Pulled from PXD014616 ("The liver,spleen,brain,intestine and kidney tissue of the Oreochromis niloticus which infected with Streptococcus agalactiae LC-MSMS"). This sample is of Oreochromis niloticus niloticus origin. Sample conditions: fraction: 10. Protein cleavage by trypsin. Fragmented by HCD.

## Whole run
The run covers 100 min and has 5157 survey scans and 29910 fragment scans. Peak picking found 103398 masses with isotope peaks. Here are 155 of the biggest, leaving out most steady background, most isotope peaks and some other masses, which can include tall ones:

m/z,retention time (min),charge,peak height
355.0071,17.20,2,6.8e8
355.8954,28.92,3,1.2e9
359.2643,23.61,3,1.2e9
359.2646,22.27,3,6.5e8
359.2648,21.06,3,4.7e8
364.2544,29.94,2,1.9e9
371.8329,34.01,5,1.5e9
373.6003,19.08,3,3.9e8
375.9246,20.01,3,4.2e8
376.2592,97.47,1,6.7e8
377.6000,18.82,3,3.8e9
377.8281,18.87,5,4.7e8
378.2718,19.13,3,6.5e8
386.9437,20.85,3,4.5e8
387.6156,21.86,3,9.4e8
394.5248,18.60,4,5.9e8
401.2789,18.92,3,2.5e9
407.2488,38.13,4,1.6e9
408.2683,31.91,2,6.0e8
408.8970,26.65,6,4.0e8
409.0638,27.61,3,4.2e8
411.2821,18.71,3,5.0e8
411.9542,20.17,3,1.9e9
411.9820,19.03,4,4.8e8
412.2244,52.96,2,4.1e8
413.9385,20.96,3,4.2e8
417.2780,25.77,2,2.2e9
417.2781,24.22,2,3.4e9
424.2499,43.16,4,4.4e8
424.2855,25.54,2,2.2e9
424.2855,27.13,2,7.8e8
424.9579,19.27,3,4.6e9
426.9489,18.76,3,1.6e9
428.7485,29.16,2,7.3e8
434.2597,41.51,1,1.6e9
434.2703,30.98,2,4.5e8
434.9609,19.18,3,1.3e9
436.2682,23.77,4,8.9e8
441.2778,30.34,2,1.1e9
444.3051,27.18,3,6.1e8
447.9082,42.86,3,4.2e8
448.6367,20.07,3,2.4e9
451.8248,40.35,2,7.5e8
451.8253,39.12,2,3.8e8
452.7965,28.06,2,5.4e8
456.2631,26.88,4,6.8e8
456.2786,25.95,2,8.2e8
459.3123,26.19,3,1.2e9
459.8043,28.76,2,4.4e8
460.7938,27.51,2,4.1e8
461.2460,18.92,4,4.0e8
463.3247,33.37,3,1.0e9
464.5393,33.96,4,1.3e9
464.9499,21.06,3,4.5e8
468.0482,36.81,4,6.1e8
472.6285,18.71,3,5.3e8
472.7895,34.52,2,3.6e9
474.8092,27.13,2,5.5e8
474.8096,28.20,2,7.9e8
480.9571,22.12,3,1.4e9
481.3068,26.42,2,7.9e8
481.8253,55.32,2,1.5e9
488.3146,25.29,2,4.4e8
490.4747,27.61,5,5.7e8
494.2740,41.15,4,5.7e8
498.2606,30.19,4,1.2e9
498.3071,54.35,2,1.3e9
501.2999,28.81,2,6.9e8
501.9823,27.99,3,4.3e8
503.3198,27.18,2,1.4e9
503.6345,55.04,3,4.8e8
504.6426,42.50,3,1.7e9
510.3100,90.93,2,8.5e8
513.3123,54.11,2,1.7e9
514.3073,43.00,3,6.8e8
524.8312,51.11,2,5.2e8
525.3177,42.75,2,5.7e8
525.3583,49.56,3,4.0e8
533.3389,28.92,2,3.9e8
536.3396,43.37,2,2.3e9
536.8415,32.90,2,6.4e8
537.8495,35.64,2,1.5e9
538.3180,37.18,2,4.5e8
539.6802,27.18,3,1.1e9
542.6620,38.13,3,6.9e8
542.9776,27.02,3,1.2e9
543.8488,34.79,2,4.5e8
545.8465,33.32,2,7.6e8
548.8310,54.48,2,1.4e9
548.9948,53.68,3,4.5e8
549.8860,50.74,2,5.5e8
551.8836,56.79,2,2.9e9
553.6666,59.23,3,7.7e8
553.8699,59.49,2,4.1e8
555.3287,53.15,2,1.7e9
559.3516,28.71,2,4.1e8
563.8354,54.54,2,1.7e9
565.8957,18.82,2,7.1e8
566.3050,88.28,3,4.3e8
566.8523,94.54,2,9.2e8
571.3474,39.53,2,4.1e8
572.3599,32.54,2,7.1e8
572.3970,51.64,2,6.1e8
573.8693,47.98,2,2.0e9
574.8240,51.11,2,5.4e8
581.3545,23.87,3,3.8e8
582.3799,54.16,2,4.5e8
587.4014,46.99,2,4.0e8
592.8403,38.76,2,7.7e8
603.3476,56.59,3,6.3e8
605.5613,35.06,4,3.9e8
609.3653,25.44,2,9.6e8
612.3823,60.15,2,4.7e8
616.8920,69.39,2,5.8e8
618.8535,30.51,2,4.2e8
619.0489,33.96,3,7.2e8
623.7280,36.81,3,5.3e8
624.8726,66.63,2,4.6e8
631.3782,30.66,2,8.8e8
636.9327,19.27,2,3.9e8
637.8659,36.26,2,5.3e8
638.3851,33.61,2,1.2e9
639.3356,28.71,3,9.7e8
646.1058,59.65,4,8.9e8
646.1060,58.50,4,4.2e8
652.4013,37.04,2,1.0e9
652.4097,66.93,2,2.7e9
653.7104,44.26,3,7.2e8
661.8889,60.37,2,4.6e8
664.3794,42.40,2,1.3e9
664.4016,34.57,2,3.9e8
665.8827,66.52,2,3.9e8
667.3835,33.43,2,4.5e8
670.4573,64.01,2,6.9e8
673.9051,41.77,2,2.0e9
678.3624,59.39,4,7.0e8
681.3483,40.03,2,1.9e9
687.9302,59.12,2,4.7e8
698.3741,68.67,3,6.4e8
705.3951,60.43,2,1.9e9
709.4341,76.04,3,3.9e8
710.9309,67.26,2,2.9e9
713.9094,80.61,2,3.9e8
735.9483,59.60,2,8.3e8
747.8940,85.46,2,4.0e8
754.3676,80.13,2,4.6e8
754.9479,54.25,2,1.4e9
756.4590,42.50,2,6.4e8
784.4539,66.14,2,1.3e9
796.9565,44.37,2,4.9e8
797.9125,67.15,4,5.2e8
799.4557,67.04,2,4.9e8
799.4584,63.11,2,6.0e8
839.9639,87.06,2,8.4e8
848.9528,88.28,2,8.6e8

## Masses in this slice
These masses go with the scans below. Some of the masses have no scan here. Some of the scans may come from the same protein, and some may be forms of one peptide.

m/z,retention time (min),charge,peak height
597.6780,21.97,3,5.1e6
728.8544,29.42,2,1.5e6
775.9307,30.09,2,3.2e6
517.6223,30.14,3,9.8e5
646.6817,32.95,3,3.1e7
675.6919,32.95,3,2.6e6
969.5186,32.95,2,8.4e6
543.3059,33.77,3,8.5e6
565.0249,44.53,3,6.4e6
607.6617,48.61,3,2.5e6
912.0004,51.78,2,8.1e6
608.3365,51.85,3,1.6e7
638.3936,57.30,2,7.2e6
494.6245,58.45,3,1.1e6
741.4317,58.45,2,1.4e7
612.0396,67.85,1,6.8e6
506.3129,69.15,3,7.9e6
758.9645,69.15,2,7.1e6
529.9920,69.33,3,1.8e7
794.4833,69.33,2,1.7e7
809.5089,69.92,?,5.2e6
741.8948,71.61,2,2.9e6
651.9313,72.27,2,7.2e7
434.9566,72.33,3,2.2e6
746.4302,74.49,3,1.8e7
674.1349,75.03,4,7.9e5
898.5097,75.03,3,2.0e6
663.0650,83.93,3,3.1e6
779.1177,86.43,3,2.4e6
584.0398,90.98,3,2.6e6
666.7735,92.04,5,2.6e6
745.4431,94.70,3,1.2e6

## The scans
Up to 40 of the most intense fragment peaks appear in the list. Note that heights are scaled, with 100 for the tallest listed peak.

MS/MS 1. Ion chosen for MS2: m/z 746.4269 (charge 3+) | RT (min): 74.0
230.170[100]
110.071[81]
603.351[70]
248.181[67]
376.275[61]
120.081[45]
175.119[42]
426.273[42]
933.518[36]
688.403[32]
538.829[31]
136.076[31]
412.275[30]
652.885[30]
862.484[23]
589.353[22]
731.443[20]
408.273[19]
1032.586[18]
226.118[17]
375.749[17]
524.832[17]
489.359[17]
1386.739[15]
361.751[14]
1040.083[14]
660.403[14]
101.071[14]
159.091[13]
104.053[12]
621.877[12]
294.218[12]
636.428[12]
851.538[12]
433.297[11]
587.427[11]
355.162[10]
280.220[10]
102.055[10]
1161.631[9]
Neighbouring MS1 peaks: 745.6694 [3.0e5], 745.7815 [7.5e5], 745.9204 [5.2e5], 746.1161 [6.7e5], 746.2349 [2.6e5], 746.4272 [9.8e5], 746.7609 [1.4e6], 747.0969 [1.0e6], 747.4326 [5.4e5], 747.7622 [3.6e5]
Fragment assignments: 175.119 y1 | 660.403 y6 | 731.443 y7 | 862.484 y8 | 933.518 y9 | 1032.586 y10 | 1161.631 y11 | 1386.739 y13 | 587.427 b1 | 294.218 b1 2+ | 375.749 b2 2+ | 851.538 b3 | 426.273 b3 2+ | 538.829 b5 2+ | 603.351 b6 2+ | 652.885 b7 2+ | 688.403 b8 2+ | 226.118 int(PQ) | 355.162 int(PQE) | 101.071 imm(Q) | 102.055 imm(E) | 104.053 imm(M) | 136.076 imm(Y) | 230.170 intact tag
Potential peptides:
1. [TMT6plex]-K[TMT6plex]YTPQEVAMATVTALR 0.99
Source protein: Fructose-bisphosphate aldolase (ALDOB, A0A669CWB8)

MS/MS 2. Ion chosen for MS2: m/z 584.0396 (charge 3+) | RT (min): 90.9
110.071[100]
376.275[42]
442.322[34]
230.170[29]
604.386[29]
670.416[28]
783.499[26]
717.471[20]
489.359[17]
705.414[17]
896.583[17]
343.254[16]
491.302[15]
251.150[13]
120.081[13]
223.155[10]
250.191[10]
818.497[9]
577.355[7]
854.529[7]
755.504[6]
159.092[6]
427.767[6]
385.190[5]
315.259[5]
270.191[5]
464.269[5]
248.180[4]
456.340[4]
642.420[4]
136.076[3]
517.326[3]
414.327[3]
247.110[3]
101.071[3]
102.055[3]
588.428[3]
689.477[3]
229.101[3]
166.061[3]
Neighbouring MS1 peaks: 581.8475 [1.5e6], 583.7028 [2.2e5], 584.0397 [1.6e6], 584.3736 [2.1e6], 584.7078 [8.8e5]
Fragment assignments: 376.275 y1 | 491.302 y2 | 604.386 y3 | 717.471 y4 | 854.529 y5 | 427.767 y5 2+ | 343.254 b1 | 442.322 b2 | 670.416 b4 | 783.499 b5 | 896.583 b6 | 517.326 b7 2+ | 315.259 a1 | 414.327 a2 | 642.420 a4 | 755.504 a5 | 223.155 int(IH-CO) | 229.101 int(PM) | 251.150 int(IH) | 705.414 int(PMIIHL) | 110.071 imm(H) | 230.170 intact tag
Potential peptides:
1. [TMT6plex]-LVPMIIHLLDK[TMT6plex] 0.99
Source protein: Importin subunit alpha (KPNA4, I3J6S5)

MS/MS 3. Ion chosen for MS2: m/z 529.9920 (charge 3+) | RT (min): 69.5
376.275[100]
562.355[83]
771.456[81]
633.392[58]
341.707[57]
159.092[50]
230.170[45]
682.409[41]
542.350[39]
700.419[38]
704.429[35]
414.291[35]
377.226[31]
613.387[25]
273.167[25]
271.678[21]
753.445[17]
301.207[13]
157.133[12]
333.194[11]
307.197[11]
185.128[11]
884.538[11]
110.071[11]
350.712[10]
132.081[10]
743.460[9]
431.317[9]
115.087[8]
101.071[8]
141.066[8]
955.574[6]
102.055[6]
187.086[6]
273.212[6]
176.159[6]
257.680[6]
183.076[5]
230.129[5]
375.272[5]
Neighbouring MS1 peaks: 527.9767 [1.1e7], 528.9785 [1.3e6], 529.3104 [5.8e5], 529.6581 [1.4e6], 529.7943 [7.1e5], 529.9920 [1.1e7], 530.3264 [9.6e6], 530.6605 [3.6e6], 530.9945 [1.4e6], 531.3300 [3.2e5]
Fragment assignments: 376.275 y1 | 562.355 y2 | 633.392 y3 | 704.429 y4 | 301.207 b1 | 414.291 b2 | 542.350 b3 | 613.387 b4 | 700.419 b5 | 771.456 b6 | 884.538 b7 | 955.574 b8 | 273.167 y2-NH3 2+ | 682.409 b5-H2O | 753.445 b6-H2O | 273.212 a1 | 743.460 a6 | 157.133 int(AL-CO) | 185.128 int(AL) | 101.071 imm(Q) | 159.092 imm(W) | 230.170 intact tag
Potential peptides:
1. [TMT6plex]-ALQASALAAWK[TMT6plex] 0.99
Source protein: Fructose-bisphosphate aldolase (ALDOB, A0A669CWB8)

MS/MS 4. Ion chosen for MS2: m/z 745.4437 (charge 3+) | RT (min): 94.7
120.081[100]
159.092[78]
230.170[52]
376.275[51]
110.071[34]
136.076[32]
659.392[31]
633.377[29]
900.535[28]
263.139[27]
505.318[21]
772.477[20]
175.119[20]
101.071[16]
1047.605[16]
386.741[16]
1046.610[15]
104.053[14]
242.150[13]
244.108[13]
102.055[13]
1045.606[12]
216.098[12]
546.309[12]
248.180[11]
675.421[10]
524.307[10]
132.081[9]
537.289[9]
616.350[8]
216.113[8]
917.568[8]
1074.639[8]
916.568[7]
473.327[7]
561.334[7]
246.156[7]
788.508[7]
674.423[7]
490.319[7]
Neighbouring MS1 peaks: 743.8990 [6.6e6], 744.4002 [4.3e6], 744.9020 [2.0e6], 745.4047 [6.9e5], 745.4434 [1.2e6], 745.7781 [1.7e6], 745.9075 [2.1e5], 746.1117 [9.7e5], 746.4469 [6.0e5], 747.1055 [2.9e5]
Fragment assignments: 376.275 y1 | 505.318 y2 | 633.377 y3 | 1074.639 y7 | 546.309 b3 | 659.392 b4 | 772.477 b5 | 900.535 b6 | 1047.605 b7 | 616.350 y3-NH3 | 216.098 int(TN) | 242.150 int(LQ) | 101.071 imm(Q) | 102.055 imm(E) | 120.081 imm(F) | 230.170 intact tag
Potential peptides:
1. [TMT6plex]-SQTLLQFITNIIQEK[TMT6plex] 0.99
Source protein: Formin like 1 (FMNL1, A0A669BVR3)

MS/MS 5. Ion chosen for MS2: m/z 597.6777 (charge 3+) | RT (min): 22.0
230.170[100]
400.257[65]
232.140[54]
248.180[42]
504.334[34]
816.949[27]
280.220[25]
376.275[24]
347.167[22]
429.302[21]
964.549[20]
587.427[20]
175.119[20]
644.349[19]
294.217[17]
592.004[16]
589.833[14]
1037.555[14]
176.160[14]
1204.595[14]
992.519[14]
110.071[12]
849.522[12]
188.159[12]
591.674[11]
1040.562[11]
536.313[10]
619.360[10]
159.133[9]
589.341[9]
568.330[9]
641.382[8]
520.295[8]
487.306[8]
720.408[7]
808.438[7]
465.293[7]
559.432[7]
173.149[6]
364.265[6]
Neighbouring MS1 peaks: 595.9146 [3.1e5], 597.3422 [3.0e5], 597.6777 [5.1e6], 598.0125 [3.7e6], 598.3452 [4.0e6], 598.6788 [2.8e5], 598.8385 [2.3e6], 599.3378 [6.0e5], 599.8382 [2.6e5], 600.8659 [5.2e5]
Fragment assignments: 376.275 y1 | 504.334 y2 | 619.360 y3 | 720.408 y4 | 992.519 y7 | 1204.595 y9 | 587.427 b1 | 294.217 b1 2+ | 400.257 b3 2+ | 536.313 b6 2+ | 644.349 b8 2+ | 487.306 y2-NH3 | 559.432 a1 | 591.674 precursor-H2O 3+ | 592.004 precursor-NH3 3+ | 230.170 intact tag
Potential peptides:
1. [TMT6plex]-K[TMT6plex]PDGTNTDQK[TMT6plex] 0.99
Source protein: Pyridoxal kinase (PDXK, I3J9H2)

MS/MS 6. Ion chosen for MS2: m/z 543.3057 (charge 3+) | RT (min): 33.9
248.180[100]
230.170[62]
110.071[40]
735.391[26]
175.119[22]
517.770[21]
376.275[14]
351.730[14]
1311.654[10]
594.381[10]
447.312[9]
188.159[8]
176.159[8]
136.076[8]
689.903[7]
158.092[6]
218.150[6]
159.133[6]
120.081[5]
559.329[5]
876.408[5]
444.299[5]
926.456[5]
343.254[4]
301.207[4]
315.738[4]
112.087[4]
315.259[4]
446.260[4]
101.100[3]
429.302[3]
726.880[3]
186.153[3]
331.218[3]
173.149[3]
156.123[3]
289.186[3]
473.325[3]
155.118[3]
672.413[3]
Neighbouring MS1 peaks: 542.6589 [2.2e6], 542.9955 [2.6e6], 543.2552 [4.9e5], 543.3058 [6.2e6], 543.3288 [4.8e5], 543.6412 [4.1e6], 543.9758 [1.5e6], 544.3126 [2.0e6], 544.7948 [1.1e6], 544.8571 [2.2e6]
Fragment assignments: 376.275 y1 | 447.312 y2 | 594.381 y3 | 926.456 y6 | 351.730 b2 2+ | 517.770 b5 2+ | 429.302 y2-H2O | 120.081 imm(F) | 230.170 intact tag
Potential peptides:
1. [TMT6plex]-K[TMT6plex]DGC[Carbamidomethyl]DFAK[TMT6plex] 0.99
Source protein: Fructose-bisphosphate aldolase (ALDOB, A0A669CWB8)

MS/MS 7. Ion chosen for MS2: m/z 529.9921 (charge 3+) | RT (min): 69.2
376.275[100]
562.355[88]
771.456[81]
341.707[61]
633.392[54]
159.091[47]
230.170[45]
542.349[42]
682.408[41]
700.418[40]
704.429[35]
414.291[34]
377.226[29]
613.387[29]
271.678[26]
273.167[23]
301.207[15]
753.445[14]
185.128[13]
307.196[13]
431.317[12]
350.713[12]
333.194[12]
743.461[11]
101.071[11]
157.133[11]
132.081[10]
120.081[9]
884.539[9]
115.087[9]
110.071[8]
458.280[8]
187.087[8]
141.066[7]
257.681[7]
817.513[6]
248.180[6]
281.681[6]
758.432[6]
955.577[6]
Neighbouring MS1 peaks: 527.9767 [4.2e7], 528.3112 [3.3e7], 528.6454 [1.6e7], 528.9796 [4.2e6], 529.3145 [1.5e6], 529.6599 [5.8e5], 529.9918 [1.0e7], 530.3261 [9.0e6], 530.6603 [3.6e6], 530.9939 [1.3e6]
Same precursor as scan 3 and at about the same time. The peaks in common include scan 3's b5, b6, b7, b8, y1, y2, y3 and y4.
Fragment assignments: 376.275 y1 | 562.355 y2 | 281.681 y2 2+ | 633.392 y3 | 704.429 y4 | 817.513 y5 | 301.207 b1 | 414.291 b2 | 542.349 b3 | 613.387 b4 | 700.418 b5 | 771.456 b6 | 884.539 b7 | 955.577 b8 | 273.167 y2-NH3 2+ | 682.408 b5-H2O | 753.445 b6-H2O | 743.461 a6 | 157.133 int(AL-CO) | 185.128 int(AL) | 101.071 imm(Q) | 159.091 imm(W) | 230.170 intact tag
Potential peptides:
1. [TMT6plex]-ALQASALAAWK[TMT6plex] 0.99
Source protein: Fructose-bisphosphate aldolase (ALDOB, A0A669CWB8)

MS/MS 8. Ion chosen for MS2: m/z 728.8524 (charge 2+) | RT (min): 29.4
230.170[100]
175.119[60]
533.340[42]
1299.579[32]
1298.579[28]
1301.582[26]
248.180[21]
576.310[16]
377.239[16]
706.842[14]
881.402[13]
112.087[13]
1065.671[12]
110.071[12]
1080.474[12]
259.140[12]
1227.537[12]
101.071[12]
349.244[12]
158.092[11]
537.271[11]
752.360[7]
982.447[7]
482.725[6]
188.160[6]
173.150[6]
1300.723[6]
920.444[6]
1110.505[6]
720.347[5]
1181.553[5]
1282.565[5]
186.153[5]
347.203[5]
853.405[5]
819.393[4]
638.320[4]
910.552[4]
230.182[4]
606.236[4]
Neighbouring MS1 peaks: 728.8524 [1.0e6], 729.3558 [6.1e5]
Fragment assignments: 175.119 y1 | 347.203 y3 | 576.310 y5 | 819.393 y7 | 920.444 y8 | 1080.474 y9 | 377.239 b1 | 537.271 b2 | 638.320 b3 | 752.360 b4 | 881.402 b5 | 982.447 b6 | 1110.505 b7 | 1181.553 b8 | 158.092 y1-NH3 | 259.140 y2-NH3 | 349.244 a1 | 853.405 a5 | 720.347 precursor-NH3 2+ | 101.071 imm(Q) | 112.087 imm(R-NH3) | 230.170 intact tag
Potential peptides:
1. [TMT6plex]-FC[Carbamidomethyl]TNETQATR 0.99
Source protein: Phospholysine phosphohistidine inorganic pyrophosphate phosphatase (LHPP, A0A669B0M4)

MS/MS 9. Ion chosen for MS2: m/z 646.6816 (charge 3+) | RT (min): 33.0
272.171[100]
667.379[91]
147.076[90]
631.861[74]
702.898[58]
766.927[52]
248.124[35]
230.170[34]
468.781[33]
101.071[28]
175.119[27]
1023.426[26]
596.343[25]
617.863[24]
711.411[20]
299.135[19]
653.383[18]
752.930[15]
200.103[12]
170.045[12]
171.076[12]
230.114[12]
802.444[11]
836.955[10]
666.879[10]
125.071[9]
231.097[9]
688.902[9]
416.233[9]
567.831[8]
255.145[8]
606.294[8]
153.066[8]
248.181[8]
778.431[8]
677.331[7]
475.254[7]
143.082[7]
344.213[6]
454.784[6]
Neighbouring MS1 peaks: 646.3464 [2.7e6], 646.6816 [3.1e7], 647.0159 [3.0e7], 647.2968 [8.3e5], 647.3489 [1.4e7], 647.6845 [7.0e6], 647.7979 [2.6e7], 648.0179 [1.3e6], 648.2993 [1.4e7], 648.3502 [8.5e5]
Fragment assignments: 147.076 y1 | 248.124 y2 | 416.233 b2 | 468.781 b4 2+ | 567.831 b6 2+ | 596.343 b7 2+ | 631.861 b8 2+ | 667.379 b9 2+ | 702.898 b10 2+ | 766.927 b11 2+ | 802.444 b12 2+ | 230.114 y2-H2O | 231.097 y2-NH3 | 836.955 b13-H2O 2+ | 143.082 int(AA) | 200.103 int(AQ) | 101.071 imm(Q) | 230.170 intact tag
Potential peptides:
1. [TMT6plex]-GEYK[TMT6plex]PTGAAAQASTQ 0.99
Source protein: Fructose-bisphosphate aldolase (ALDOB, A0A669CWB8)

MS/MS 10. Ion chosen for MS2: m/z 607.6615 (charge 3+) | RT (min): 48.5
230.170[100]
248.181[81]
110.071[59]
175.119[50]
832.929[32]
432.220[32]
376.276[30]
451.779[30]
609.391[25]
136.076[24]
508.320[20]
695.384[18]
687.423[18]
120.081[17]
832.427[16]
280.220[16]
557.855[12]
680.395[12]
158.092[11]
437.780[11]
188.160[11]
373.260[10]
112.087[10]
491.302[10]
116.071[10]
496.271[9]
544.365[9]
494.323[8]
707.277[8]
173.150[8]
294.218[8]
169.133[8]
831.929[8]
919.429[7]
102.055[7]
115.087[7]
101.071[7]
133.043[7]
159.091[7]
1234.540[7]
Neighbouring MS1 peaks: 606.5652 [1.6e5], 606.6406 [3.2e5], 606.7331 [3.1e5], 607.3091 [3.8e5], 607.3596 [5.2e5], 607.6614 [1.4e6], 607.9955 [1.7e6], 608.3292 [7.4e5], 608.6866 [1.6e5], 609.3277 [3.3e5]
Fragment assignments: 175.119 y1 | 432.220 y3 | 707.277 y5 | 919.429 y7 | 1234.540 y9 | 294.218 b1 2+ | 451.779 b3 2+ | 508.320 b4 2+ | 557.855 b5 2+ | 695.384 b7 2+ | 158.092 y1-NH3 | 101.071 imm(Q) | 102.055 imm(E) | 112.087 imm(R-NH3) | 133.043 imm(C(cam)) | 159.091 imm(W) | 230.170 intact tag
Potential peptides:
1. [TMT6plex]-K[TMT6plex]WELVC[Carbamidomethyl]DQER 0.99
Source protein: Formin like 1 (FMNL1, A0A669BVR3)

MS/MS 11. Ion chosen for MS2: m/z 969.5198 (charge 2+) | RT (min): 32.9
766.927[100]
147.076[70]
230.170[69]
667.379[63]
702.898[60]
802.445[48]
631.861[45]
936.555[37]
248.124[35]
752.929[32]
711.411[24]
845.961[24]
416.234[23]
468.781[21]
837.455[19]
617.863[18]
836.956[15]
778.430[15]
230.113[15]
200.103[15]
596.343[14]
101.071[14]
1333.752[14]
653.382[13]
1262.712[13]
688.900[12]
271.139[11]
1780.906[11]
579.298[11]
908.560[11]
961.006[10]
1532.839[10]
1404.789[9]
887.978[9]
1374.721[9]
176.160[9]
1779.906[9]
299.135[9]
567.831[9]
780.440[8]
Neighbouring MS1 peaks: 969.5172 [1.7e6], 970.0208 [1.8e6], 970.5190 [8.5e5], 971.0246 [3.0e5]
Same neutral mass as scan 9, in a different charge state and at about the same time. Recurring here: scan 9's b7 2+, b8 2+, b9 2+, b10 2+, b11 2+, b12 2+, y1 and y2.
Fragment assignments: 147.076 y1 | 248.124 y2 | 416.234 b2 | 579.298 b3 | 936.555 b4 | 596.343 b7 2+ | 1262.712 b8 | 631.861 b8 2+ | 1333.752 b9 | 667.379 b9 2+ | 1404.789 b10 | 702.898 b10 2+ | 1532.839 b11 | 766.927 b11 2+ | 802.445 b12 2+ | 845.961 b13 2+ | 230.113 y2-H2O | 836.956 b13-H2O 2+ | 837.455 b13-NH3 2+ | 887.978 b14-NH3 2+ | 908.560 a4 | 961.006 precursor-NH3 2+ | 200.103 int(AQ) | 271.139 int(AAQ) | 101.071 imm(Q) | 230.170 intact tag
Potential peptides:
1. [TMT6plex]-GEYK[TMT6plex]PTGAAAQASTQ 0.99
Source protein: Fructose-bisphosphate aldolase (ALDOB, A0A669CWB8)

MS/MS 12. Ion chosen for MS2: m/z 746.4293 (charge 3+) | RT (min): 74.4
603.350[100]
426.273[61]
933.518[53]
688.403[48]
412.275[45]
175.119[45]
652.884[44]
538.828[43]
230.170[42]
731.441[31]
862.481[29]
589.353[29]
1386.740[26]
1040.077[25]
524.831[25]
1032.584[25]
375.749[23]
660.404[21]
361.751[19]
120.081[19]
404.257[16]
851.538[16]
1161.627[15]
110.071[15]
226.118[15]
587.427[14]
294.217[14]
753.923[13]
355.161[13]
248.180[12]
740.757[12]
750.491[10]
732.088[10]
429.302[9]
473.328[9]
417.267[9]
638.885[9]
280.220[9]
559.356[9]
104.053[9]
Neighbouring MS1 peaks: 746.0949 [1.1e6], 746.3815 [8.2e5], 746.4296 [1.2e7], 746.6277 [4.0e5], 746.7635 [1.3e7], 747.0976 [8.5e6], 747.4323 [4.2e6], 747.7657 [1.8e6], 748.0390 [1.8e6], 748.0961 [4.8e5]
Same precursor as scan 1 and at about the same time. Shared peaks include that scan's y1, y6, y7, y8, y9, y10, y11 and y13.
Fragment assignments: 175.119 y1 | 559.356 y5 | 660.404 y6 | 731.441 y7 | 862.481 y8 | 933.518 y9 | 1032.584 y10 | 1161.627 y11 | 1386.740 y13 | 587.427 b1 | 294.217 b1 2+ | 750.491 b2 | 375.749 b2 2+ | 851.538 b3 | 426.273 b3 2+ | 538.828 b5 2+ | 603.350 b6 2+ | 652.884 b7 2+ | 688.403 b8 2+ | 753.923 b9 2+ | 417.267 b3-H2O 2+ | 740.757 precursor-NH3 3+ | 226.118 int(PQ) | 355.161 int(PQE) | 104.053 imm(M) | 230.170 intact tag
Potential peptides:
1. [TMT6plex]-K[TMT6plex]YTPQEVAMATVTALR 0.99
Source protein: Fructose-bisphosphate aldolase (ALDOB, A0A669CWB8)

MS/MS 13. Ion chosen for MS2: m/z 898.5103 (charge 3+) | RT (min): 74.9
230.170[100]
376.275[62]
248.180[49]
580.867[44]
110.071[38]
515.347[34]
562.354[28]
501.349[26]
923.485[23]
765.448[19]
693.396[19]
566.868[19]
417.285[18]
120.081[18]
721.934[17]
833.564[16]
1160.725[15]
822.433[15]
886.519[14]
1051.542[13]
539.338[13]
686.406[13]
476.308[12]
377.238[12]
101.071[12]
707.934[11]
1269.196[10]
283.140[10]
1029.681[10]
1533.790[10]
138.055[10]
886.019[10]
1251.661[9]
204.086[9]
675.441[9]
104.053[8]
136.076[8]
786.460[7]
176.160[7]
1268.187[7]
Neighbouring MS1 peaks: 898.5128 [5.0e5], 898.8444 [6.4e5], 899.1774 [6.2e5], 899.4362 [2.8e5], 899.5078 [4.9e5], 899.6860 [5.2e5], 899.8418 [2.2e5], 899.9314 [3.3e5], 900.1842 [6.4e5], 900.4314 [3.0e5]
Fragment assignments: 376.275 y1 | 562.354 y2 | 693.396 y3 | 822.433 y4 | 923.485 y5 | 1051.542 y6 | 1251.661 y8 | 1533.790 y11 | 377.238 b1 | 476.308 b2 | 833.564 b3 | 417.285 b3 2+ | 1029.681 b5 | 515.347 b5 2+ | 1160.725 b6 | 580.867 b6 2+ | 721.934 b9 2+ | 765.448 b10 2+ | 886.019 b12 2+ | 283.140 int(PGQ) | 101.071 imm(Q) | 104.053 imm(M) | 120.081 imm(F) | 230.170 intact tag | 886.519 b12 2+ M+1
Potential peptides:
1. [TMT6plex]-FVK[TMT6plex]PVMPGQSLQTEMWK[TMT6plex] 0.99
Source protein: Peroxisomal multifunctional enzyme type 2 (HSD17B4, I3KAV2)

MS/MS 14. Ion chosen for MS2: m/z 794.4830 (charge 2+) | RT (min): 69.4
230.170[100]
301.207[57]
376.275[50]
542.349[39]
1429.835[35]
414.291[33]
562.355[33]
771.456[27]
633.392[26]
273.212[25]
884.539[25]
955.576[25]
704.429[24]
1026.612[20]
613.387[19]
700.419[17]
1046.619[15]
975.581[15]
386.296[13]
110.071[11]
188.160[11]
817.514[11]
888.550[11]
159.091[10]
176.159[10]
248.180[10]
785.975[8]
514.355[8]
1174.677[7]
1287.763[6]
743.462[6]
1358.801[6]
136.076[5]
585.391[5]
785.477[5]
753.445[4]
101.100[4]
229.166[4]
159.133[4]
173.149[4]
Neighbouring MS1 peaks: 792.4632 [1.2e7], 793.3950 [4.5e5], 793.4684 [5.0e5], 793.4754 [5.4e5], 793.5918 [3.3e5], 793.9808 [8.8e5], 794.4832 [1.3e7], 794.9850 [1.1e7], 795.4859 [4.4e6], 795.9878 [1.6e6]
Same neutral mass as scan 3, at another charge and at about the same time. Shared peaks include that scan's b5, b6, b7, b8, y1, y2, y3 and y4.
Fragment assignments: 376.275 y1 | 562.355 y2 | 633.392 y3 | 704.429 y4 | 817.514 y5 | 888.550 y6 | 975.581 y7 | 1046.619 y8 | 1174.677 y9 | 1287.763 y10 | 301.207 b1 | 414.291 b2 | 542.349 b3 | 613.387 b4 | 700.419 b5 | 771.456 b6 | 884.539 b7 | 955.576 b8 | 1026.612 b9 | 753.445 b6-H2O | 273.212 a1 | 386.296 a2 | 514.355 a3 | 585.391 a4 | 743.462 a6 | 785.477 precursor-H2O 2+ | 785.975 precursor-NH3 2+ | 159.091 imm(W) | 230.170 intact tag
Potential peptides:
1. [TMT6plex]-ALQASALAAWK[TMT6plex] 0.99
Source protein: Fructose-bisphosphate aldolase (ALDOB, A0A669CWB8)

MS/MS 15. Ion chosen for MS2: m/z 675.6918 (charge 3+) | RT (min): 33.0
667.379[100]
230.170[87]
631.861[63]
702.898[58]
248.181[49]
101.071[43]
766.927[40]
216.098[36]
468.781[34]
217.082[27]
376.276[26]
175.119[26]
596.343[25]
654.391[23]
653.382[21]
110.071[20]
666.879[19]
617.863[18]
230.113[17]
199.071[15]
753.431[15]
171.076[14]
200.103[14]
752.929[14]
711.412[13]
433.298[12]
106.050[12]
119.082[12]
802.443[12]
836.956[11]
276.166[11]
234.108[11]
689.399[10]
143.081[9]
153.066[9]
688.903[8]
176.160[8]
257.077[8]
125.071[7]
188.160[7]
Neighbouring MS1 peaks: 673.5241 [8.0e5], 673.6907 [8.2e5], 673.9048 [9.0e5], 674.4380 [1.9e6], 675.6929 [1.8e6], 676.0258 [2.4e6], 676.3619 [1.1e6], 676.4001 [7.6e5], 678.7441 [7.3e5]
Compared with scan 11, the neutral mass is about 87.03 Da heavier. The two peak together, so the shorter may have broken off the longer in the ion source. Shared peaks include scan 11's b7 2+, b8 2+, b9 2+, b10 2+, b11 2+ and b12 2+. Moved by the same mass: that scan's y1 to 234.108 (y2 here).
Fragment assignments: 106.050 y1 | 234.108 y2 | 468.781 b4 2+ | 596.343 b7 2+ | 631.861 b8 2+ | 667.379 b9 2+ | 702.898 b10 2+ | 766.927 b11 2+ | 802.443 b12 2+ | 216.098 y2-H2O | 217.082 y2-NH3 | 836.956 b13-H2O 2+ | 143.081 int(AA) | 200.103 int(AQ) | 230.113 int(TQ) | 101.071 imm(Q) | 230.170 intact tag
Potential peptides:
1. [TMT6plex]-GEYK[TMT6plex]PTGAAAQASTQS 0.99
Source protein: Fructose-bisphosphate aldolase (ALDOB, A0A669CWB8)

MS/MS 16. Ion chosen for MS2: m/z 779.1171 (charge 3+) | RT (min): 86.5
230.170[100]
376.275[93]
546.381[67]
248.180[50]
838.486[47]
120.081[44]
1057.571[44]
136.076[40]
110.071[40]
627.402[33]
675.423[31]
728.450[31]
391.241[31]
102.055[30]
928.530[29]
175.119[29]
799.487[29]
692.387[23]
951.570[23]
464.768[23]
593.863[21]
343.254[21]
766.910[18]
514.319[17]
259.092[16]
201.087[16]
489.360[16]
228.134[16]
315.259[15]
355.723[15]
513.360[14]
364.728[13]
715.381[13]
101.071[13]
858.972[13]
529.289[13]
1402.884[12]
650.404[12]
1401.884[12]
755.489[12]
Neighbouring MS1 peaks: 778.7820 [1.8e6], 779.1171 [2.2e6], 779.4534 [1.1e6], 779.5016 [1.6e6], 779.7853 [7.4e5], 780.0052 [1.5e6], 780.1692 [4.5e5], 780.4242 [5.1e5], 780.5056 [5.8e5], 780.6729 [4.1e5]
Fragment assignments: 376.275 y1 | 489.360 y2 | 546.381 y3 | 675.423 y4 | 838.486 y5 | 951.570 y6 | 514.319 b3 | 627.402 b4 | 728.450 b5 | 799.487 b6 | 928.530 b7 | 1057.571 b8 | 201.087 int(AE) | 228.134 int(QV) | 259.092 int(EE) | 101.071 imm(Q) | 102.055 imm(E) | 136.076 imm(Y) | 230.170 intact tag
Potential peptides:
1. [TMT6plex]-GQVLTAEELNVLYEGIK[TMT6plex] via the M+1 peak 0.99
Source protein: Pyridoxal kinase (PDXK, I3J9H2)

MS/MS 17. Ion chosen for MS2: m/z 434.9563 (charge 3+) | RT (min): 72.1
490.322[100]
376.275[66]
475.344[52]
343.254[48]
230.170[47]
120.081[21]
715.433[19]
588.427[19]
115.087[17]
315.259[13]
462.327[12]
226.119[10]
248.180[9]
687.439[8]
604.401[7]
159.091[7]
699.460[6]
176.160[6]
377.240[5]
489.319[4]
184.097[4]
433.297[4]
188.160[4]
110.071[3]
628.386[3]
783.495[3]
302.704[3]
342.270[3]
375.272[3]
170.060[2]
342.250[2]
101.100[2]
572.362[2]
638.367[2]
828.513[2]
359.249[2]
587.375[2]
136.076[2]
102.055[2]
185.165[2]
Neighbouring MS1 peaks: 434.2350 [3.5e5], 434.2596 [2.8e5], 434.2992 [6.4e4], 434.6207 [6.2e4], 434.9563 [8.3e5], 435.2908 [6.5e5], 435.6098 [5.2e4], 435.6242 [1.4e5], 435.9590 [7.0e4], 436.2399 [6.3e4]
Fragment assignments: 376.275 y1 | 475.344 y2 | 588.427 y3 | 343.254 b1 | 490.322 b2 | 587.375 b3 | 715.433 b4 | 828.513 b5 | 359.249 y1-NH3 | 699.460 y4-NH3 | 315.259 a1 | 462.327 a2 | 687.439 a4 | 226.119 int(PQ) | 120.081 imm(F) | 230.170 intact tag
Potential peptides:
1. [TMT6plex]-LFPQLVK[TMT6plex] 0.98
Source protein: Fructose-bisphosphate aldolase (ALDOB, A0A669CWB8)

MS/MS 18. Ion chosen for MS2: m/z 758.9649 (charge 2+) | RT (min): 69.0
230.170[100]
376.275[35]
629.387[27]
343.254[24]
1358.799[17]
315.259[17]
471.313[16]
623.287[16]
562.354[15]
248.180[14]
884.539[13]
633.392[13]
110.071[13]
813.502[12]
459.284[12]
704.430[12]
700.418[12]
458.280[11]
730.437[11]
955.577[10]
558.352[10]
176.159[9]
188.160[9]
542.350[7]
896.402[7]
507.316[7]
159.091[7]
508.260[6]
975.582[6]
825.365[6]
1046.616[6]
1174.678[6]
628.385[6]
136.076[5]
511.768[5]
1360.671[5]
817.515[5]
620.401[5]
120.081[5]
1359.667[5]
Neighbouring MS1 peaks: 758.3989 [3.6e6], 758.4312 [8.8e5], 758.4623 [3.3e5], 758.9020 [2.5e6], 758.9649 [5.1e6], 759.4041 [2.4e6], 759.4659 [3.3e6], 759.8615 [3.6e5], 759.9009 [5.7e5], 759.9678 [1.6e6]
Relative to scan 14, the neutral mass is about 71.04 Da lighter. The peaks in common include that scan's y1, y2, y3, y4, y5, y7, y8 and y9. Moved by the same mass: that scan's b2 to 343.254 (b1 here), b3 to 471.313 (b2 here), b4 to 542.350 (b3 here), b5 to 629.387 (b4 here), b6 to 700.418 (b5 here).
Fragment assignments: 376.275 y1 | 562.354 y2 | 633.392 y3 | 704.430 y4 | 817.515 y5 | 975.582 y7 | 1046.616 y8 | 1174.678 y9 | 343.254 b1 | 471.313 b2 | 542.350 b3 | 629.387 b4 | 700.418 b5 | 813.502 b6 | 884.539 b7 | 955.577 b8 | 315.259 a1 | 159.091 imm(W) | 230.170 intact tag
Potential peptides:
1. [TMT6plex]-LQASALAAWK[TMT6plex] 0.99
Source protein: Fructose-bisphosphate aldolase (ALDOB, A0A669CWB8)

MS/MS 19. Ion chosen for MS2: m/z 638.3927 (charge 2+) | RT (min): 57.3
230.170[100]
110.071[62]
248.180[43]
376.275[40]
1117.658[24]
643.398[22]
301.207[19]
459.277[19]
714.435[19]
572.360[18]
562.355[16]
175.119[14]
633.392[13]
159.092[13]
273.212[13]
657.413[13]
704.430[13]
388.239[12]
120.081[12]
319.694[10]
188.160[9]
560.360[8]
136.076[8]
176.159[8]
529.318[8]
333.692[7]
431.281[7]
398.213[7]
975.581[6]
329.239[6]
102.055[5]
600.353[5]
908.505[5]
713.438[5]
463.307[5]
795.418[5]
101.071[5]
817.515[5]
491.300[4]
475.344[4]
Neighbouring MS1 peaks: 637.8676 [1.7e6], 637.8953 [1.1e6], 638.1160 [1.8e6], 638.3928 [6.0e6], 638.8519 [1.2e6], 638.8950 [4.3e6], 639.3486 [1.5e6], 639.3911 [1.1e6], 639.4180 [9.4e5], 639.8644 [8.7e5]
Against scan 18, this peptide measures about 241.14 Da lighter. Shared peaks include scan 18's y1, y2, y3, y4, y5 and y7. Moved by the same mass: that scan's b3 to 301.207 (b1 here), b4 to 388.239 (b2 here), b5 to 459.277 (b3 here), b6 to 572.360 (b4 here), b7 to 643.398 (b5 here).
Fragment assignments: 376.275 y1 | 562.355 y2 | 633.392 y3 | 704.430 y4 | 817.515 y5 | 975.581 y7 | 301.207 b1 | 388.239 b2 | 459.277 b3 | 572.360 b4 | 643.398 b5 | 714.435 b6 | 273.212 a1 | 431.281 a3 | 159.092 imm(W) | 230.170 intact tag
Potential peptides:
1. [TMT6plex]-ASALAAWK[TMT6plex] 0.99
Source protein: Fructose-bisphosphate aldolase (ALDOB, A0A669CWB8)

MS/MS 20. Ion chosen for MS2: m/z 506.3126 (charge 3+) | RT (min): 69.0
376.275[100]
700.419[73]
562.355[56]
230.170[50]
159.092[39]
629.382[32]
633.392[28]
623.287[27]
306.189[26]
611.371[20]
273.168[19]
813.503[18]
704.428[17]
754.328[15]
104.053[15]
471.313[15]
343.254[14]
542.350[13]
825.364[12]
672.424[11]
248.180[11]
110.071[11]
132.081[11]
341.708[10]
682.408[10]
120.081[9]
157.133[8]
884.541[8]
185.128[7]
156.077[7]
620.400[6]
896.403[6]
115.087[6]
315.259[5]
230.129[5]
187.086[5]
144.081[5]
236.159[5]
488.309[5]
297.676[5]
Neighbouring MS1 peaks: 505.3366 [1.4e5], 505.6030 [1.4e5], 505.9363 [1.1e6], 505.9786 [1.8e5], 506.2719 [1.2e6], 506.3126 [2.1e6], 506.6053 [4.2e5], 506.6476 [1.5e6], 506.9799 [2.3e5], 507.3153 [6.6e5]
The same neutral mass as scan 18, at another charge and at about the same time. Shared peaks include that scan's b4, b5, b6, b7, y1, y2, y3 and y4.
Fragment assignments: 376.275 y1 | 562.355 y2 | 633.392 y3 | 704.428 y4 | 343.254 b1 | 471.313 b2 | 542.350 b3 | 629.382 b4 | 700.419 b5 | 813.503 b6 | 884.541 b7 | 273.168 y2-NH3 2+ | 611.371 b4-H2O | 682.408 b5-H2O | 315.259 a1 | 672.424 a5 | 157.133 int(AL-CO) | 185.128 int(AL) | 159.092 imm(W) | 230.170 intact tag
Potential peptides:
1. [TMT6plex]-LQASALAAWK[TMT6plex] 0.99
Source protein: Fructose-bisphosphate aldolase (ALDOB, A0A669CWB8)

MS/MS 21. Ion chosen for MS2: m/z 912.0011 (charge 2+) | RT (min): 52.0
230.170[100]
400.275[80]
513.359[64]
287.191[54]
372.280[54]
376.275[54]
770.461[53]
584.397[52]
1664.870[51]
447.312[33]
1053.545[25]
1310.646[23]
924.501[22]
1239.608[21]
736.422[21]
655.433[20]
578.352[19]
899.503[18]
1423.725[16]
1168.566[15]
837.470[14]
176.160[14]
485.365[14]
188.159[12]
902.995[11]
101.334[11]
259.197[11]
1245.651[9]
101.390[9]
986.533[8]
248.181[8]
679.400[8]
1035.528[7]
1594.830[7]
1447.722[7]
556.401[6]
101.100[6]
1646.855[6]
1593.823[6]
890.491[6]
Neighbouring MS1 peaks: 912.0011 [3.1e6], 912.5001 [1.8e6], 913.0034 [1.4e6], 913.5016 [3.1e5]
Fragment assignments: 376.275 y1 | 447.312 y2 | 578.352 y3 | 679.400 y4 | 736.422 y5 | 837.470 y6 | 924.501 y7 | 1053.545 y8 | 1168.566 y9 | 1239.608 y10 | 1310.646 y11 | 1423.725 y12 | 287.191 b1 | 400.275 b2 | 513.359 b3 | 584.397 b4 | 655.433 b5 | 770.461 b6 | 899.503 b7 | 986.533 b8 | 1245.651 b11 | 1447.722 b13 | 1035.528 y8-H2O | 259.197 a1 | 372.280 a2 | 485.365 a3 | 556.401 a4 | 902.995 precursor-H2O 2+ | 230.170 intact tag
Potential peptides:
1. [TMT6plex]-GILAADESTGTMAK[TMT6plex] 0.99
Source protein: Fructose-bisphosphate aldolase (ALDOB, A0A669CWB8)

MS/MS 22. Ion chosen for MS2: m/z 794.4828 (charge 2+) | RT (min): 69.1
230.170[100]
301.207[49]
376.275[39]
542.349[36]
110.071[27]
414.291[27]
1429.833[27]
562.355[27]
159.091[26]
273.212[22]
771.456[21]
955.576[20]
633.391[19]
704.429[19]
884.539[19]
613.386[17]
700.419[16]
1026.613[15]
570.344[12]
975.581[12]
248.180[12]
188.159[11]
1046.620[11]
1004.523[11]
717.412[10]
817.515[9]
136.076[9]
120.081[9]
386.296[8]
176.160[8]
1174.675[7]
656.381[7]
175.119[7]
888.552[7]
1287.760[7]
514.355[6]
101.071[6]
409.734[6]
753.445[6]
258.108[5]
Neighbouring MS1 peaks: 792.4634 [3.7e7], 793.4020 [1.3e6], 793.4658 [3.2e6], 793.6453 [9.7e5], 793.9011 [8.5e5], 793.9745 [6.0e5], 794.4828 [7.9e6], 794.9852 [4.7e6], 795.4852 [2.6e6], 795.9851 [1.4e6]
Same precursor as scan 14 and at about the same time. The peaks in common include that scan's y3, y4, y5, y6, y7, y8, y9 and y10.
Fragment assignments: 376.275 y1 | 562.355 y2 | 633.391 y3 | 704.429 y4 | 817.515 y5 | 888.552 y6 | 975.581 y7 | 1046.620 y8 | 1174.675 y9 | 1287.760 y10 | 301.207 b1 | 414.291 b2 | 542.349 b3 | 613.386 b4 | 700.419 b5 | 771.456 b6 | 884.539 b7 | 955.576 b8 | 1026.613 b9 | 753.445 b6-H2O | 273.212 a1 | 386.296 a2 | 514.355 a3 | 101.071 imm(Q) | 159.091 imm(W) | 230.170 intact tag
Potential peptides:
1. [TMT6plex]-ALQASALAAWK[TMT6plex] 0.99
Source protein: Fructose-bisphosphate aldolase (ALDOB, A0A669CWB8)

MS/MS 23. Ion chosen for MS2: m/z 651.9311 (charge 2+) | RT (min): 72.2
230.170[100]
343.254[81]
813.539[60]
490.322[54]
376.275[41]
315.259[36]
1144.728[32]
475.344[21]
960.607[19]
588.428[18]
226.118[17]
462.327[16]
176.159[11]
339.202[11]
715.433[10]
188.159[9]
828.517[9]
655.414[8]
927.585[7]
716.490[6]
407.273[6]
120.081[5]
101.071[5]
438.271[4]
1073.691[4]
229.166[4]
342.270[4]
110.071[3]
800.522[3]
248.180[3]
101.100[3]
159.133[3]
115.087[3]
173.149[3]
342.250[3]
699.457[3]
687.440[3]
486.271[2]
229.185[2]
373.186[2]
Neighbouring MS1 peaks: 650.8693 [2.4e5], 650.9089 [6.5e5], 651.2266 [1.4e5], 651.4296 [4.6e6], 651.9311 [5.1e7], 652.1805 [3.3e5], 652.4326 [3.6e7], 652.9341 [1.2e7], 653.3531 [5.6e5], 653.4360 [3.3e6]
The same neutral mass as scan 17, at another charge and at about the same time. Recurring here: that scan's b1, b2, b4, b5, y1, y2 and y3.
Fragment assignments: 376.275 y1 | 475.344 y2 | 588.428 y3 | 716.490 y4 | 813.539 y5 | 407.273 y5 2+ | 960.607 y6 | 343.254 b1 | 490.322 b2 | 715.433 b4 | 828.517 b5 | 927.585 b6 | 699.457 y4-NH3 | 315.259 a1 | 462.327 a2 | 687.440 a4 | 800.522 a5 | 226.118 int(PQ) | 339.202 int(PQL) | 373.186 int(FPQ) | 438.271 int(PQLV) | 486.271 int(FPQL) | 101.071 imm(Q) | 120.081 imm(F) | 230.170 intact tag
Potential peptides:
1. [TMT6plex]-LFPQLVK[TMT6plex] 0.99
Source protein: Fructose-bisphosphate aldolase (ALDOB, A0A669CWB8)

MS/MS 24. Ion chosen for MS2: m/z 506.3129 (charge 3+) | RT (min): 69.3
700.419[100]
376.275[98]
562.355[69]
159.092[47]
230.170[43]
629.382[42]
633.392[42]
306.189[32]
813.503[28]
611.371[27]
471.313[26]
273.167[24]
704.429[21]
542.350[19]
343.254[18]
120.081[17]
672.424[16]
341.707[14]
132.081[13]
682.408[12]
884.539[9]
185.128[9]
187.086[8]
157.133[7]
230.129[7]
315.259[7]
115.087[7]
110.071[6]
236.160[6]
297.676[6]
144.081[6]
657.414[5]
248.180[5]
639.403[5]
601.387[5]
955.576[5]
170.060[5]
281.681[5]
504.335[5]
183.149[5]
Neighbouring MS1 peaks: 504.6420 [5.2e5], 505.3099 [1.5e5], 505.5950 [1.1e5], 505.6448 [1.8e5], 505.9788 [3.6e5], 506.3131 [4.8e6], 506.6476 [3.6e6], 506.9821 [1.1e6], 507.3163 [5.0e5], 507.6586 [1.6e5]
Same precursor as scan 20 and at about the same time. The peaks in common include that scan's b4, b5, b6, b7, y1, y2, y3 and y4.
Fragment assignments: 376.275 y1 | 562.355 y2 | 281.681 y2 2+ | 633.392 y3 | 704.429 y4 | 343.254 b1 | 471.313 b2 | 542.350 b3 | 629.382 b4 | 700.419 b5 | 813.503 b6 | 884.539 b7 | 955.576 b8 | 273.167 y2-NH3 2+ | 611.371 b4-H2O | 682.408 b5-H2O | 315.259 a1 | 601.387 a4 | 672.424 a5 | 157.133 int(AL-CO) | 185.128 int(AL) | 159.092 imm(W) | 230.170 intact tag
Potential peptides:
1. [TMT6plex]-LQASALAAWK[TMT6plex] 0.99
Source protein: Fructose-bisphosphate aldolase (ALDOB, A0A669CWB8)

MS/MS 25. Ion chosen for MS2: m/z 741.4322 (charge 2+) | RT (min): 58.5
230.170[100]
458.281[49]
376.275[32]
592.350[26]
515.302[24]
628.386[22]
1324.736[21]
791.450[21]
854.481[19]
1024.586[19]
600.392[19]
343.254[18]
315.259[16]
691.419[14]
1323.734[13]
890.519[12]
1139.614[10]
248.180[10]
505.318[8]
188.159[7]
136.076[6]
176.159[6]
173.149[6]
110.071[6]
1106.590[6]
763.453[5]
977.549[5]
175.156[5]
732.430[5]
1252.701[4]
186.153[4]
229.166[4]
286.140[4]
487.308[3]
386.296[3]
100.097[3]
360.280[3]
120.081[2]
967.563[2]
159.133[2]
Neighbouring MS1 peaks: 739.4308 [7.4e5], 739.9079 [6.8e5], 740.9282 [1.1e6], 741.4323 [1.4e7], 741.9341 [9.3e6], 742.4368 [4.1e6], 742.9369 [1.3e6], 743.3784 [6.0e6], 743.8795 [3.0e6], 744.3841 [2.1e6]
Fragment assignments: 376.275 y1 | 505.318 y2 | 592.350 y3 | 691.419 y4 | 854.481 y5 | 967.563 y6 | 1024.586 y7 | 1139.614 y8 | 343.254 b1 | 458.281 b2 | 515.302 b3 | 628.386 b4 | 791.450 b5 | 890.519 b6 | 977.549 b7 | 1106.590 b8 | 315.259 a1 | 487.308 a3 | 600.392 a4 | 763.453 a5 | 732.430 precursor-H2O 2+ | 286.140 int(DGI) | 136.076 imm(Y) | 230.170 intact tag
Potential peptides:
1. [TMT6plex]-LDGIYVSEK[TMT6plex] 0.99
Source protein: Large ribosomal subunit protein uL6 (RPL9, I3JR13)

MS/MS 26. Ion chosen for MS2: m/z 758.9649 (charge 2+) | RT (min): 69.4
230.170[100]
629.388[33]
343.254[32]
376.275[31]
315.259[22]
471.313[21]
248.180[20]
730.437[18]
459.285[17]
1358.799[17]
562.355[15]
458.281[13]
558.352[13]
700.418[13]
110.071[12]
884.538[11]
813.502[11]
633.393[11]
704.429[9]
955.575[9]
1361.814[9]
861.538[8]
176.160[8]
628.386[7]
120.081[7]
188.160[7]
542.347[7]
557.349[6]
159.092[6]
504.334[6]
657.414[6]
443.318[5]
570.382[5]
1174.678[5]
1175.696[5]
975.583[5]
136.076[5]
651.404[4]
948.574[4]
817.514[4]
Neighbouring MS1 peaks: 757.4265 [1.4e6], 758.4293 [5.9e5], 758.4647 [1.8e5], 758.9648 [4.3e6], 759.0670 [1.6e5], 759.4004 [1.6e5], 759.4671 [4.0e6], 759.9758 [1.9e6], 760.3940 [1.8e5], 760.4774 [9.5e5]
Same precursor as scan 18 and at about the same time. The peaks in common include scan 18's b8, y1, y2, y3, y4, y5, y7 and y9.
Fragment assignments: 376.275 y1 | 562.355 y2 | 633.393 y3 | 704.429 y4 | 817.514 y5 | 975.583 y7 | 1174.678 y9 | 343.254 b1 | 471.313 b2 | 542.347 b3 | 629.388 b4 | 700.418 b5 | 813.502 b6 | 884.538 b7 | 955.575 b8 | 315.259 a1 | 443.318 a2 | 159.092 imm(W) | 230.170 intact tag
Potential peptides:
1. [TMT6plex]-LQASALAAWK[TMT6plex] 0.99
Source protein: Fructose-bisphosphate aldolase (ALDOB, A0A669CWB8)

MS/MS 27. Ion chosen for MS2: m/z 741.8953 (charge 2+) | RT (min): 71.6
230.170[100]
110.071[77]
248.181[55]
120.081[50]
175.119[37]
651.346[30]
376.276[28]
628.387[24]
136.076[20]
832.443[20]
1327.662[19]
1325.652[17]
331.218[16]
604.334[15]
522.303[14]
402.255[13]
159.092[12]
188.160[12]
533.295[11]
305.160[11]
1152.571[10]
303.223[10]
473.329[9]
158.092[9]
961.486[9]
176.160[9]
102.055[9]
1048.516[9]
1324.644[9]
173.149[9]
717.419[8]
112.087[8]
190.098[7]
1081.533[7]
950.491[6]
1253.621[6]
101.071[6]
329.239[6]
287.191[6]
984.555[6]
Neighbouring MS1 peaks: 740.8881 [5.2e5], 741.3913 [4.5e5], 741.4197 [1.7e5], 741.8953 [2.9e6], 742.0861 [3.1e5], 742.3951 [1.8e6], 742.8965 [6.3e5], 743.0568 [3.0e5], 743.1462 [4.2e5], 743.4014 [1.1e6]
Fragment assignments: 175.119 y1 | 522.303 y4 | 651.346 y5 | 950.491 y8 | 1081.533 y9 | 1152.571 y10 | 331.218 b1 | 402.255 b2 | 533.295 b3 | 604.334 b4 | 717.419 b5 | 832.443 b6 | 961.486 b7 | 1048.516 b8 | 158.092 y1-NH3 | 305.160 y2-NH3 | 303.223 a1 | 102.055 imm(E) | 112.087 imm(R-NH3) | 120.081 imm(F) | 230.170 intact tag
Potential peptides:
1. [TMT6plex]-TAMALDESLFR 0.99
Source protein: Poly(A) binding protein, nuclear 1 (PABPN1, I3JMX3)

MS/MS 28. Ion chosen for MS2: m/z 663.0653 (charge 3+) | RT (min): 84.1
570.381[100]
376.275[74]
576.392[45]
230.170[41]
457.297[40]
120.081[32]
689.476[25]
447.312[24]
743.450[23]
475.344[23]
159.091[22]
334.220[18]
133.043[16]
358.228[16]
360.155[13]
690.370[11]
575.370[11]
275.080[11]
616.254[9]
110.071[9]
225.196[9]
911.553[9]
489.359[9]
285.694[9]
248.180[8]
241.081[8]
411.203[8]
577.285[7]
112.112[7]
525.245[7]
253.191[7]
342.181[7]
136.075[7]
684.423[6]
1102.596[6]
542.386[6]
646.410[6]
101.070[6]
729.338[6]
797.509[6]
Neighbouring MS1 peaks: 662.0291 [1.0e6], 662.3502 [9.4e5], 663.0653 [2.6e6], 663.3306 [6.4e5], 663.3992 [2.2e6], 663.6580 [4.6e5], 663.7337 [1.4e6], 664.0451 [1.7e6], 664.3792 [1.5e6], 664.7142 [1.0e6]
Fragment assignments: 376.275 y1 | 475.344 y2 | 576.392 y3 | 689.476 y4 | 358.228 b1 | 457.297 b2 | 570.381 b3 | 911.553 b6 | 542.386 a3 | 275.080 int(C[Carbamidomethyl]N) | 342.181 int(PPF) | 616.254 int(PPFC[Carbamidomethyl]N) | 729.338 int(PPFC[Carbamidomethyl]NL) | 101.070 imm(Q) | 120.081 imm(F) | 133.043 imm(C(cam)) | 230.170 intact tag
Potential peptides:
1. [TMT6plex]-QVIPPFC[Carbamidomethyl]NLLTVK[TMT6plex] 0.99
Source protein: Importin subunit alpha (KPNA4, I3J6S5)

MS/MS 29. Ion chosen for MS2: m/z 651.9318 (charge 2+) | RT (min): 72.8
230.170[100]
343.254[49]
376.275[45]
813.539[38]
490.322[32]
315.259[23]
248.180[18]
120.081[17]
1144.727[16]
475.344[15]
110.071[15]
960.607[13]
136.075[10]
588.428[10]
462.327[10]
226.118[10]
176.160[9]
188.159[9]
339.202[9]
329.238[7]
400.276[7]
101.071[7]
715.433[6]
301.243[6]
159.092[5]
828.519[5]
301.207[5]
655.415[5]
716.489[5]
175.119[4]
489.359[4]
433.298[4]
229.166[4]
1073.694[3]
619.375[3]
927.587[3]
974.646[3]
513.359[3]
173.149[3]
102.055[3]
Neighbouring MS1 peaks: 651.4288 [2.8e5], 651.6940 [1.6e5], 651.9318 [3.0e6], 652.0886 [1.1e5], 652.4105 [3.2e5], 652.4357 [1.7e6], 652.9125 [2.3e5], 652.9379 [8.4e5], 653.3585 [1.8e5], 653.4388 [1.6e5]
Same precursor as scan 23. Shared peaks include that scan's b5, b6, y1, y2, y3, y4, y5 and y6.
Fragment assignments: 376.275 y1 | 475.344 y2 | 588.428 y3 | 716.489 y4 | 813.539 y5 | 960.607 y6 | 343.254 b1 | 490.322 b2 | 715.433 b4 | 828.519 b5 | 927.587 b6 | 315.259 a1 | 462.327 a2 | 226.118 int(PQ) | 339.202 int(PQL) | 101.071 imm(Q) | 120.081 imm(F) | 230.170 intact tag
Potential peptides:
1. [TMT6plex]-LFPQLVK[TMT6plex] 0.99
Source protein: Fructose-bisphosphate aldolase (ALDOB, A0A669CWB8)

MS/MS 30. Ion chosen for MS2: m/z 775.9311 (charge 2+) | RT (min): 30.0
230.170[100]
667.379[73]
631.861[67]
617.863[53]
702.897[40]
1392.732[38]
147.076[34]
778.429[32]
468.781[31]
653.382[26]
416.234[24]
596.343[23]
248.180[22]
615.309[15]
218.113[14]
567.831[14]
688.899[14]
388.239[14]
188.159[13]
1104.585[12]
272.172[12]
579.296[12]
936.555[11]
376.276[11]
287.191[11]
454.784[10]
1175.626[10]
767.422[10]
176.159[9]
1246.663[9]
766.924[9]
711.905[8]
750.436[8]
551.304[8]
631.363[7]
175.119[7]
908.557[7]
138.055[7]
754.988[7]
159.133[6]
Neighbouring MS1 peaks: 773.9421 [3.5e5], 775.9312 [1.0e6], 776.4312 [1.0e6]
Against scan 9, this peptide measures about 387.18 Da lighter. Recurring here: that scan's b2, b6 2+, b7 2+, b8 2+, b9 2+, b10 2+ and y1.
Fragment assignments: 147.076 y1 | 218.113 y2 | 615.309 y7 | 287.191 b1 | 416.234 b2 | 579.296 b3 | 936.555 b4 | 567.831 b6 2+ | 596.343 b7 2+ | 631.861 b8 2+ | 667.379 b9 2+ | 702.897 b10 2+ | 1246.663 y10-H2O | 388.239 a2 | 551.304 a3 | 908.557 a4 | 766.924 precursor-H2O 2+ | 767.422 precursor-NH3 2+ | 230.170 intact tag
Potential peptides:
1. [TMT6plex]-GEYK[TMT6plex]PTGAAAQ 0.99
Source protein: Fructose-bisphosphate aldolase (ALDOB, A0A669CWB8)

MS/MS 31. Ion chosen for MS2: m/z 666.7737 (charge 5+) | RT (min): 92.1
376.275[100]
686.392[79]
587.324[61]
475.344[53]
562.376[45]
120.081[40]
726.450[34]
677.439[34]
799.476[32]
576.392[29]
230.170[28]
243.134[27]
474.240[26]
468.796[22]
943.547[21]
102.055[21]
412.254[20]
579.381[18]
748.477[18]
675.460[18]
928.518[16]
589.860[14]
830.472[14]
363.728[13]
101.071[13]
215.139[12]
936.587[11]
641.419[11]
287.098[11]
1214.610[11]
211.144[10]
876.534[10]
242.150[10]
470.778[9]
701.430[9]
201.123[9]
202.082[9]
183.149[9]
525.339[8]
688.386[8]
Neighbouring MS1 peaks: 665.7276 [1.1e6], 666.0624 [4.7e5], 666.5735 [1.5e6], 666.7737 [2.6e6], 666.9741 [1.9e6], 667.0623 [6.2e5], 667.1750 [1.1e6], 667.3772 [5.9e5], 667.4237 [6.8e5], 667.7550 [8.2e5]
Fragment assignments: 376.275 y1 | 475.344 y2 | 576.392 y3 | 677.439 y4 | 748.477 y5 | 876.534 y6 | 474.240 b2 | 587.324 b3 | 686.392 b4 | 799.476 b5 | 928.518 b6 | 1214.610 b9 | 201.123 int(TV) | 202.082 int(SN) | 215.139 int(EL-CO) | 242.150 int(IQ) | 243.134 int(EL) | 287.098 int(GND) | 101.071 imm(Q) | 102.055 imm(E) | 230.170 intact tag
Potential peptides:
1. [TMT6plex]-DELVLEGNDIELVSNSAALIQQATTVK[TMT6plex] via the M+1 peak 0.85
2. anything else 0.15
Source protein: Large ribosomal subunit protein uL6 (RPL9, I3JR13)

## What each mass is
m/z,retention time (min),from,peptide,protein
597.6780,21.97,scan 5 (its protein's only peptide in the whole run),[TMT6plex]-K[TMT6plex]PDGTNTDQK[TMT6plex],PDXK (rests on one peptide)
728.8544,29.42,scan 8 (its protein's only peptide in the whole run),[TMT6plex]-FC[Carbamidomethyl]TNETQATR,LHPP (rests on one peptide)
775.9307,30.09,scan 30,[TMT6plex]-GEYK[TMT6plex]PTGAAAQ,ALDOB
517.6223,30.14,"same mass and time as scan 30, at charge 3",[TMT6plex]-GEYK[TMT6plex]PTGAAAQ,ALDOB
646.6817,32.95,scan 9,[TMT6plex]-GEYK[TMT6plex]PTGAAAQASTQ,ALDOB
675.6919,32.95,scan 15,[TMT6plex]-GEYK[TMT6plex]PTGAAAQASTQS,ALDOB
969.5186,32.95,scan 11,[TMT6plex]-GEYK[TMT6plex]PTGAAAQASTQ,ALDOB
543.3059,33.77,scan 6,[TMT6plex]-K[TMT6plex]DGC[Carbamidomethyl]DFAK[TMT6plex],ALDOB
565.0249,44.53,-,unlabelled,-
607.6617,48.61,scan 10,[TMT6plex]-K[TMT6plex]WELVC[Carbamidomethyl]DQER,FMNL1
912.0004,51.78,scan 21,[TMT6plex]-GILAADESTGTMAK[TMT6plex],ALDOB
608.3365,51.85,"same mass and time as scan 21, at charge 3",[TMT6plex]-GILAADESTGTMAK[TMT6plex],ALDOB
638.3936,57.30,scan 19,[TMT6plex]-ASALAAWK[TMT6plex],ALDOB
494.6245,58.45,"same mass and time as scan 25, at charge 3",[TMT6plex]-LDGIYVSEK[TMT6plex],RPL9
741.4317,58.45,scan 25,[TMT6plex]-LDGIYVSEK[TMT6plex],RPL9
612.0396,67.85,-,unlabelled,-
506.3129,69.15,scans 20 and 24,[TMT6plex]-LQASALAAWK[TMT6plex],ALDOB
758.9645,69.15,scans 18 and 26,[TMT6plex]-LQASALAAWK[TMT6plex],ALDOB
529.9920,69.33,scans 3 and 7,[TMT6plex]-ALQASALAAWK[TMT6plex],ALDOB
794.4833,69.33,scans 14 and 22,[TMT6plex]-ALQASALAAWK[TMT6plex],ALDOB
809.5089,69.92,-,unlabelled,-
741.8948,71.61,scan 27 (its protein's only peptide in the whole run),[TMT6plex]-TAMALDESLFR,PABPN1 (rests on one peptide)
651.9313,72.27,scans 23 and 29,[TMT6plex]-LFPQLVK[TMT6plex],ALDOB
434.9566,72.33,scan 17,[TMT6plex]-LFPQLVK[TMT6plex],ALDOB
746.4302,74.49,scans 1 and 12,[TMT6plex]-K[TMT6plex]YTPQEVAMATVTALR,ALDOB
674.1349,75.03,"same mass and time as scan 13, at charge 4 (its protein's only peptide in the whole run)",[TMT6plex]-FVK[TMT6plex]PVMPGQSLQTEMWK[TMT6plex],HSD17B4 (rests on one peptide)
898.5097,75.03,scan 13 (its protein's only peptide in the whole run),[TMT6plex]-FVK[TMT6plex]PVMPGQSLQTEMWK[TMT6plex],HSD17B4 (rests on one peptide)
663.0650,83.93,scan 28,[TMT6plex]-QVIPPFC[Carbamidomethyl]NLLTVK[TMT6plex],KPNA4
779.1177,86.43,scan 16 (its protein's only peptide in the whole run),[TMT6plex]-GQVLTAEELNVLYEGIK[TMT6plex] via the M+1 peak,PDXK (rests on one peptide)
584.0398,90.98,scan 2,[TMT6plex]-LVPMIIHLLDK[TMT6plex],KPNA4
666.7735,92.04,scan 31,[TMT6plex]-DELVLEGNDIELVSNSAALIQQATTVK[TMT6plex] via the M+1 peak,RPL9
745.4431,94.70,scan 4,[TMT6plex]-SQTLLQFITNIIQEK[TMT6plex],FMNL1

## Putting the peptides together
- Scans 1, 3, 6, 7, 9, 11, 12, 14, 15, 17, 18, 19, 20, 21, 22, 23, 24, 26, 29 and 30: 10 peptides of Fructose-bisphosphate aldolase (ALDOB, A0A669CWB8). These scans cover residues 84-97, 148-154, 195-202, 298-313, 360-370 and 396-411 of its 419 residues.
- Scans 2 and 28: 2 peptides of Importin subunit alpha (KPNA4, I3J6S5). These scans cover residues 369-379 and 411-423 of its 520 residues.
- Scans 4 and 10: 2 peptides of Formin like 1 (FMNL1, A0A669BVR3). These scans cover residues 36-45 and 765-779 of its 978 residues.
- Scans 5 and 16: 2 peptides of Pyridoxal kinase (PDXK, I3J9H2). These scans cover residues 56-72 and 207-216 of its 315 residues.
- Scans 25 and 31: 2 peptides of Large ribosomal subunit protein uL6 (RPL9, I3JR13). These scans cover residues 142-168 and 176-184 of its 192 residues.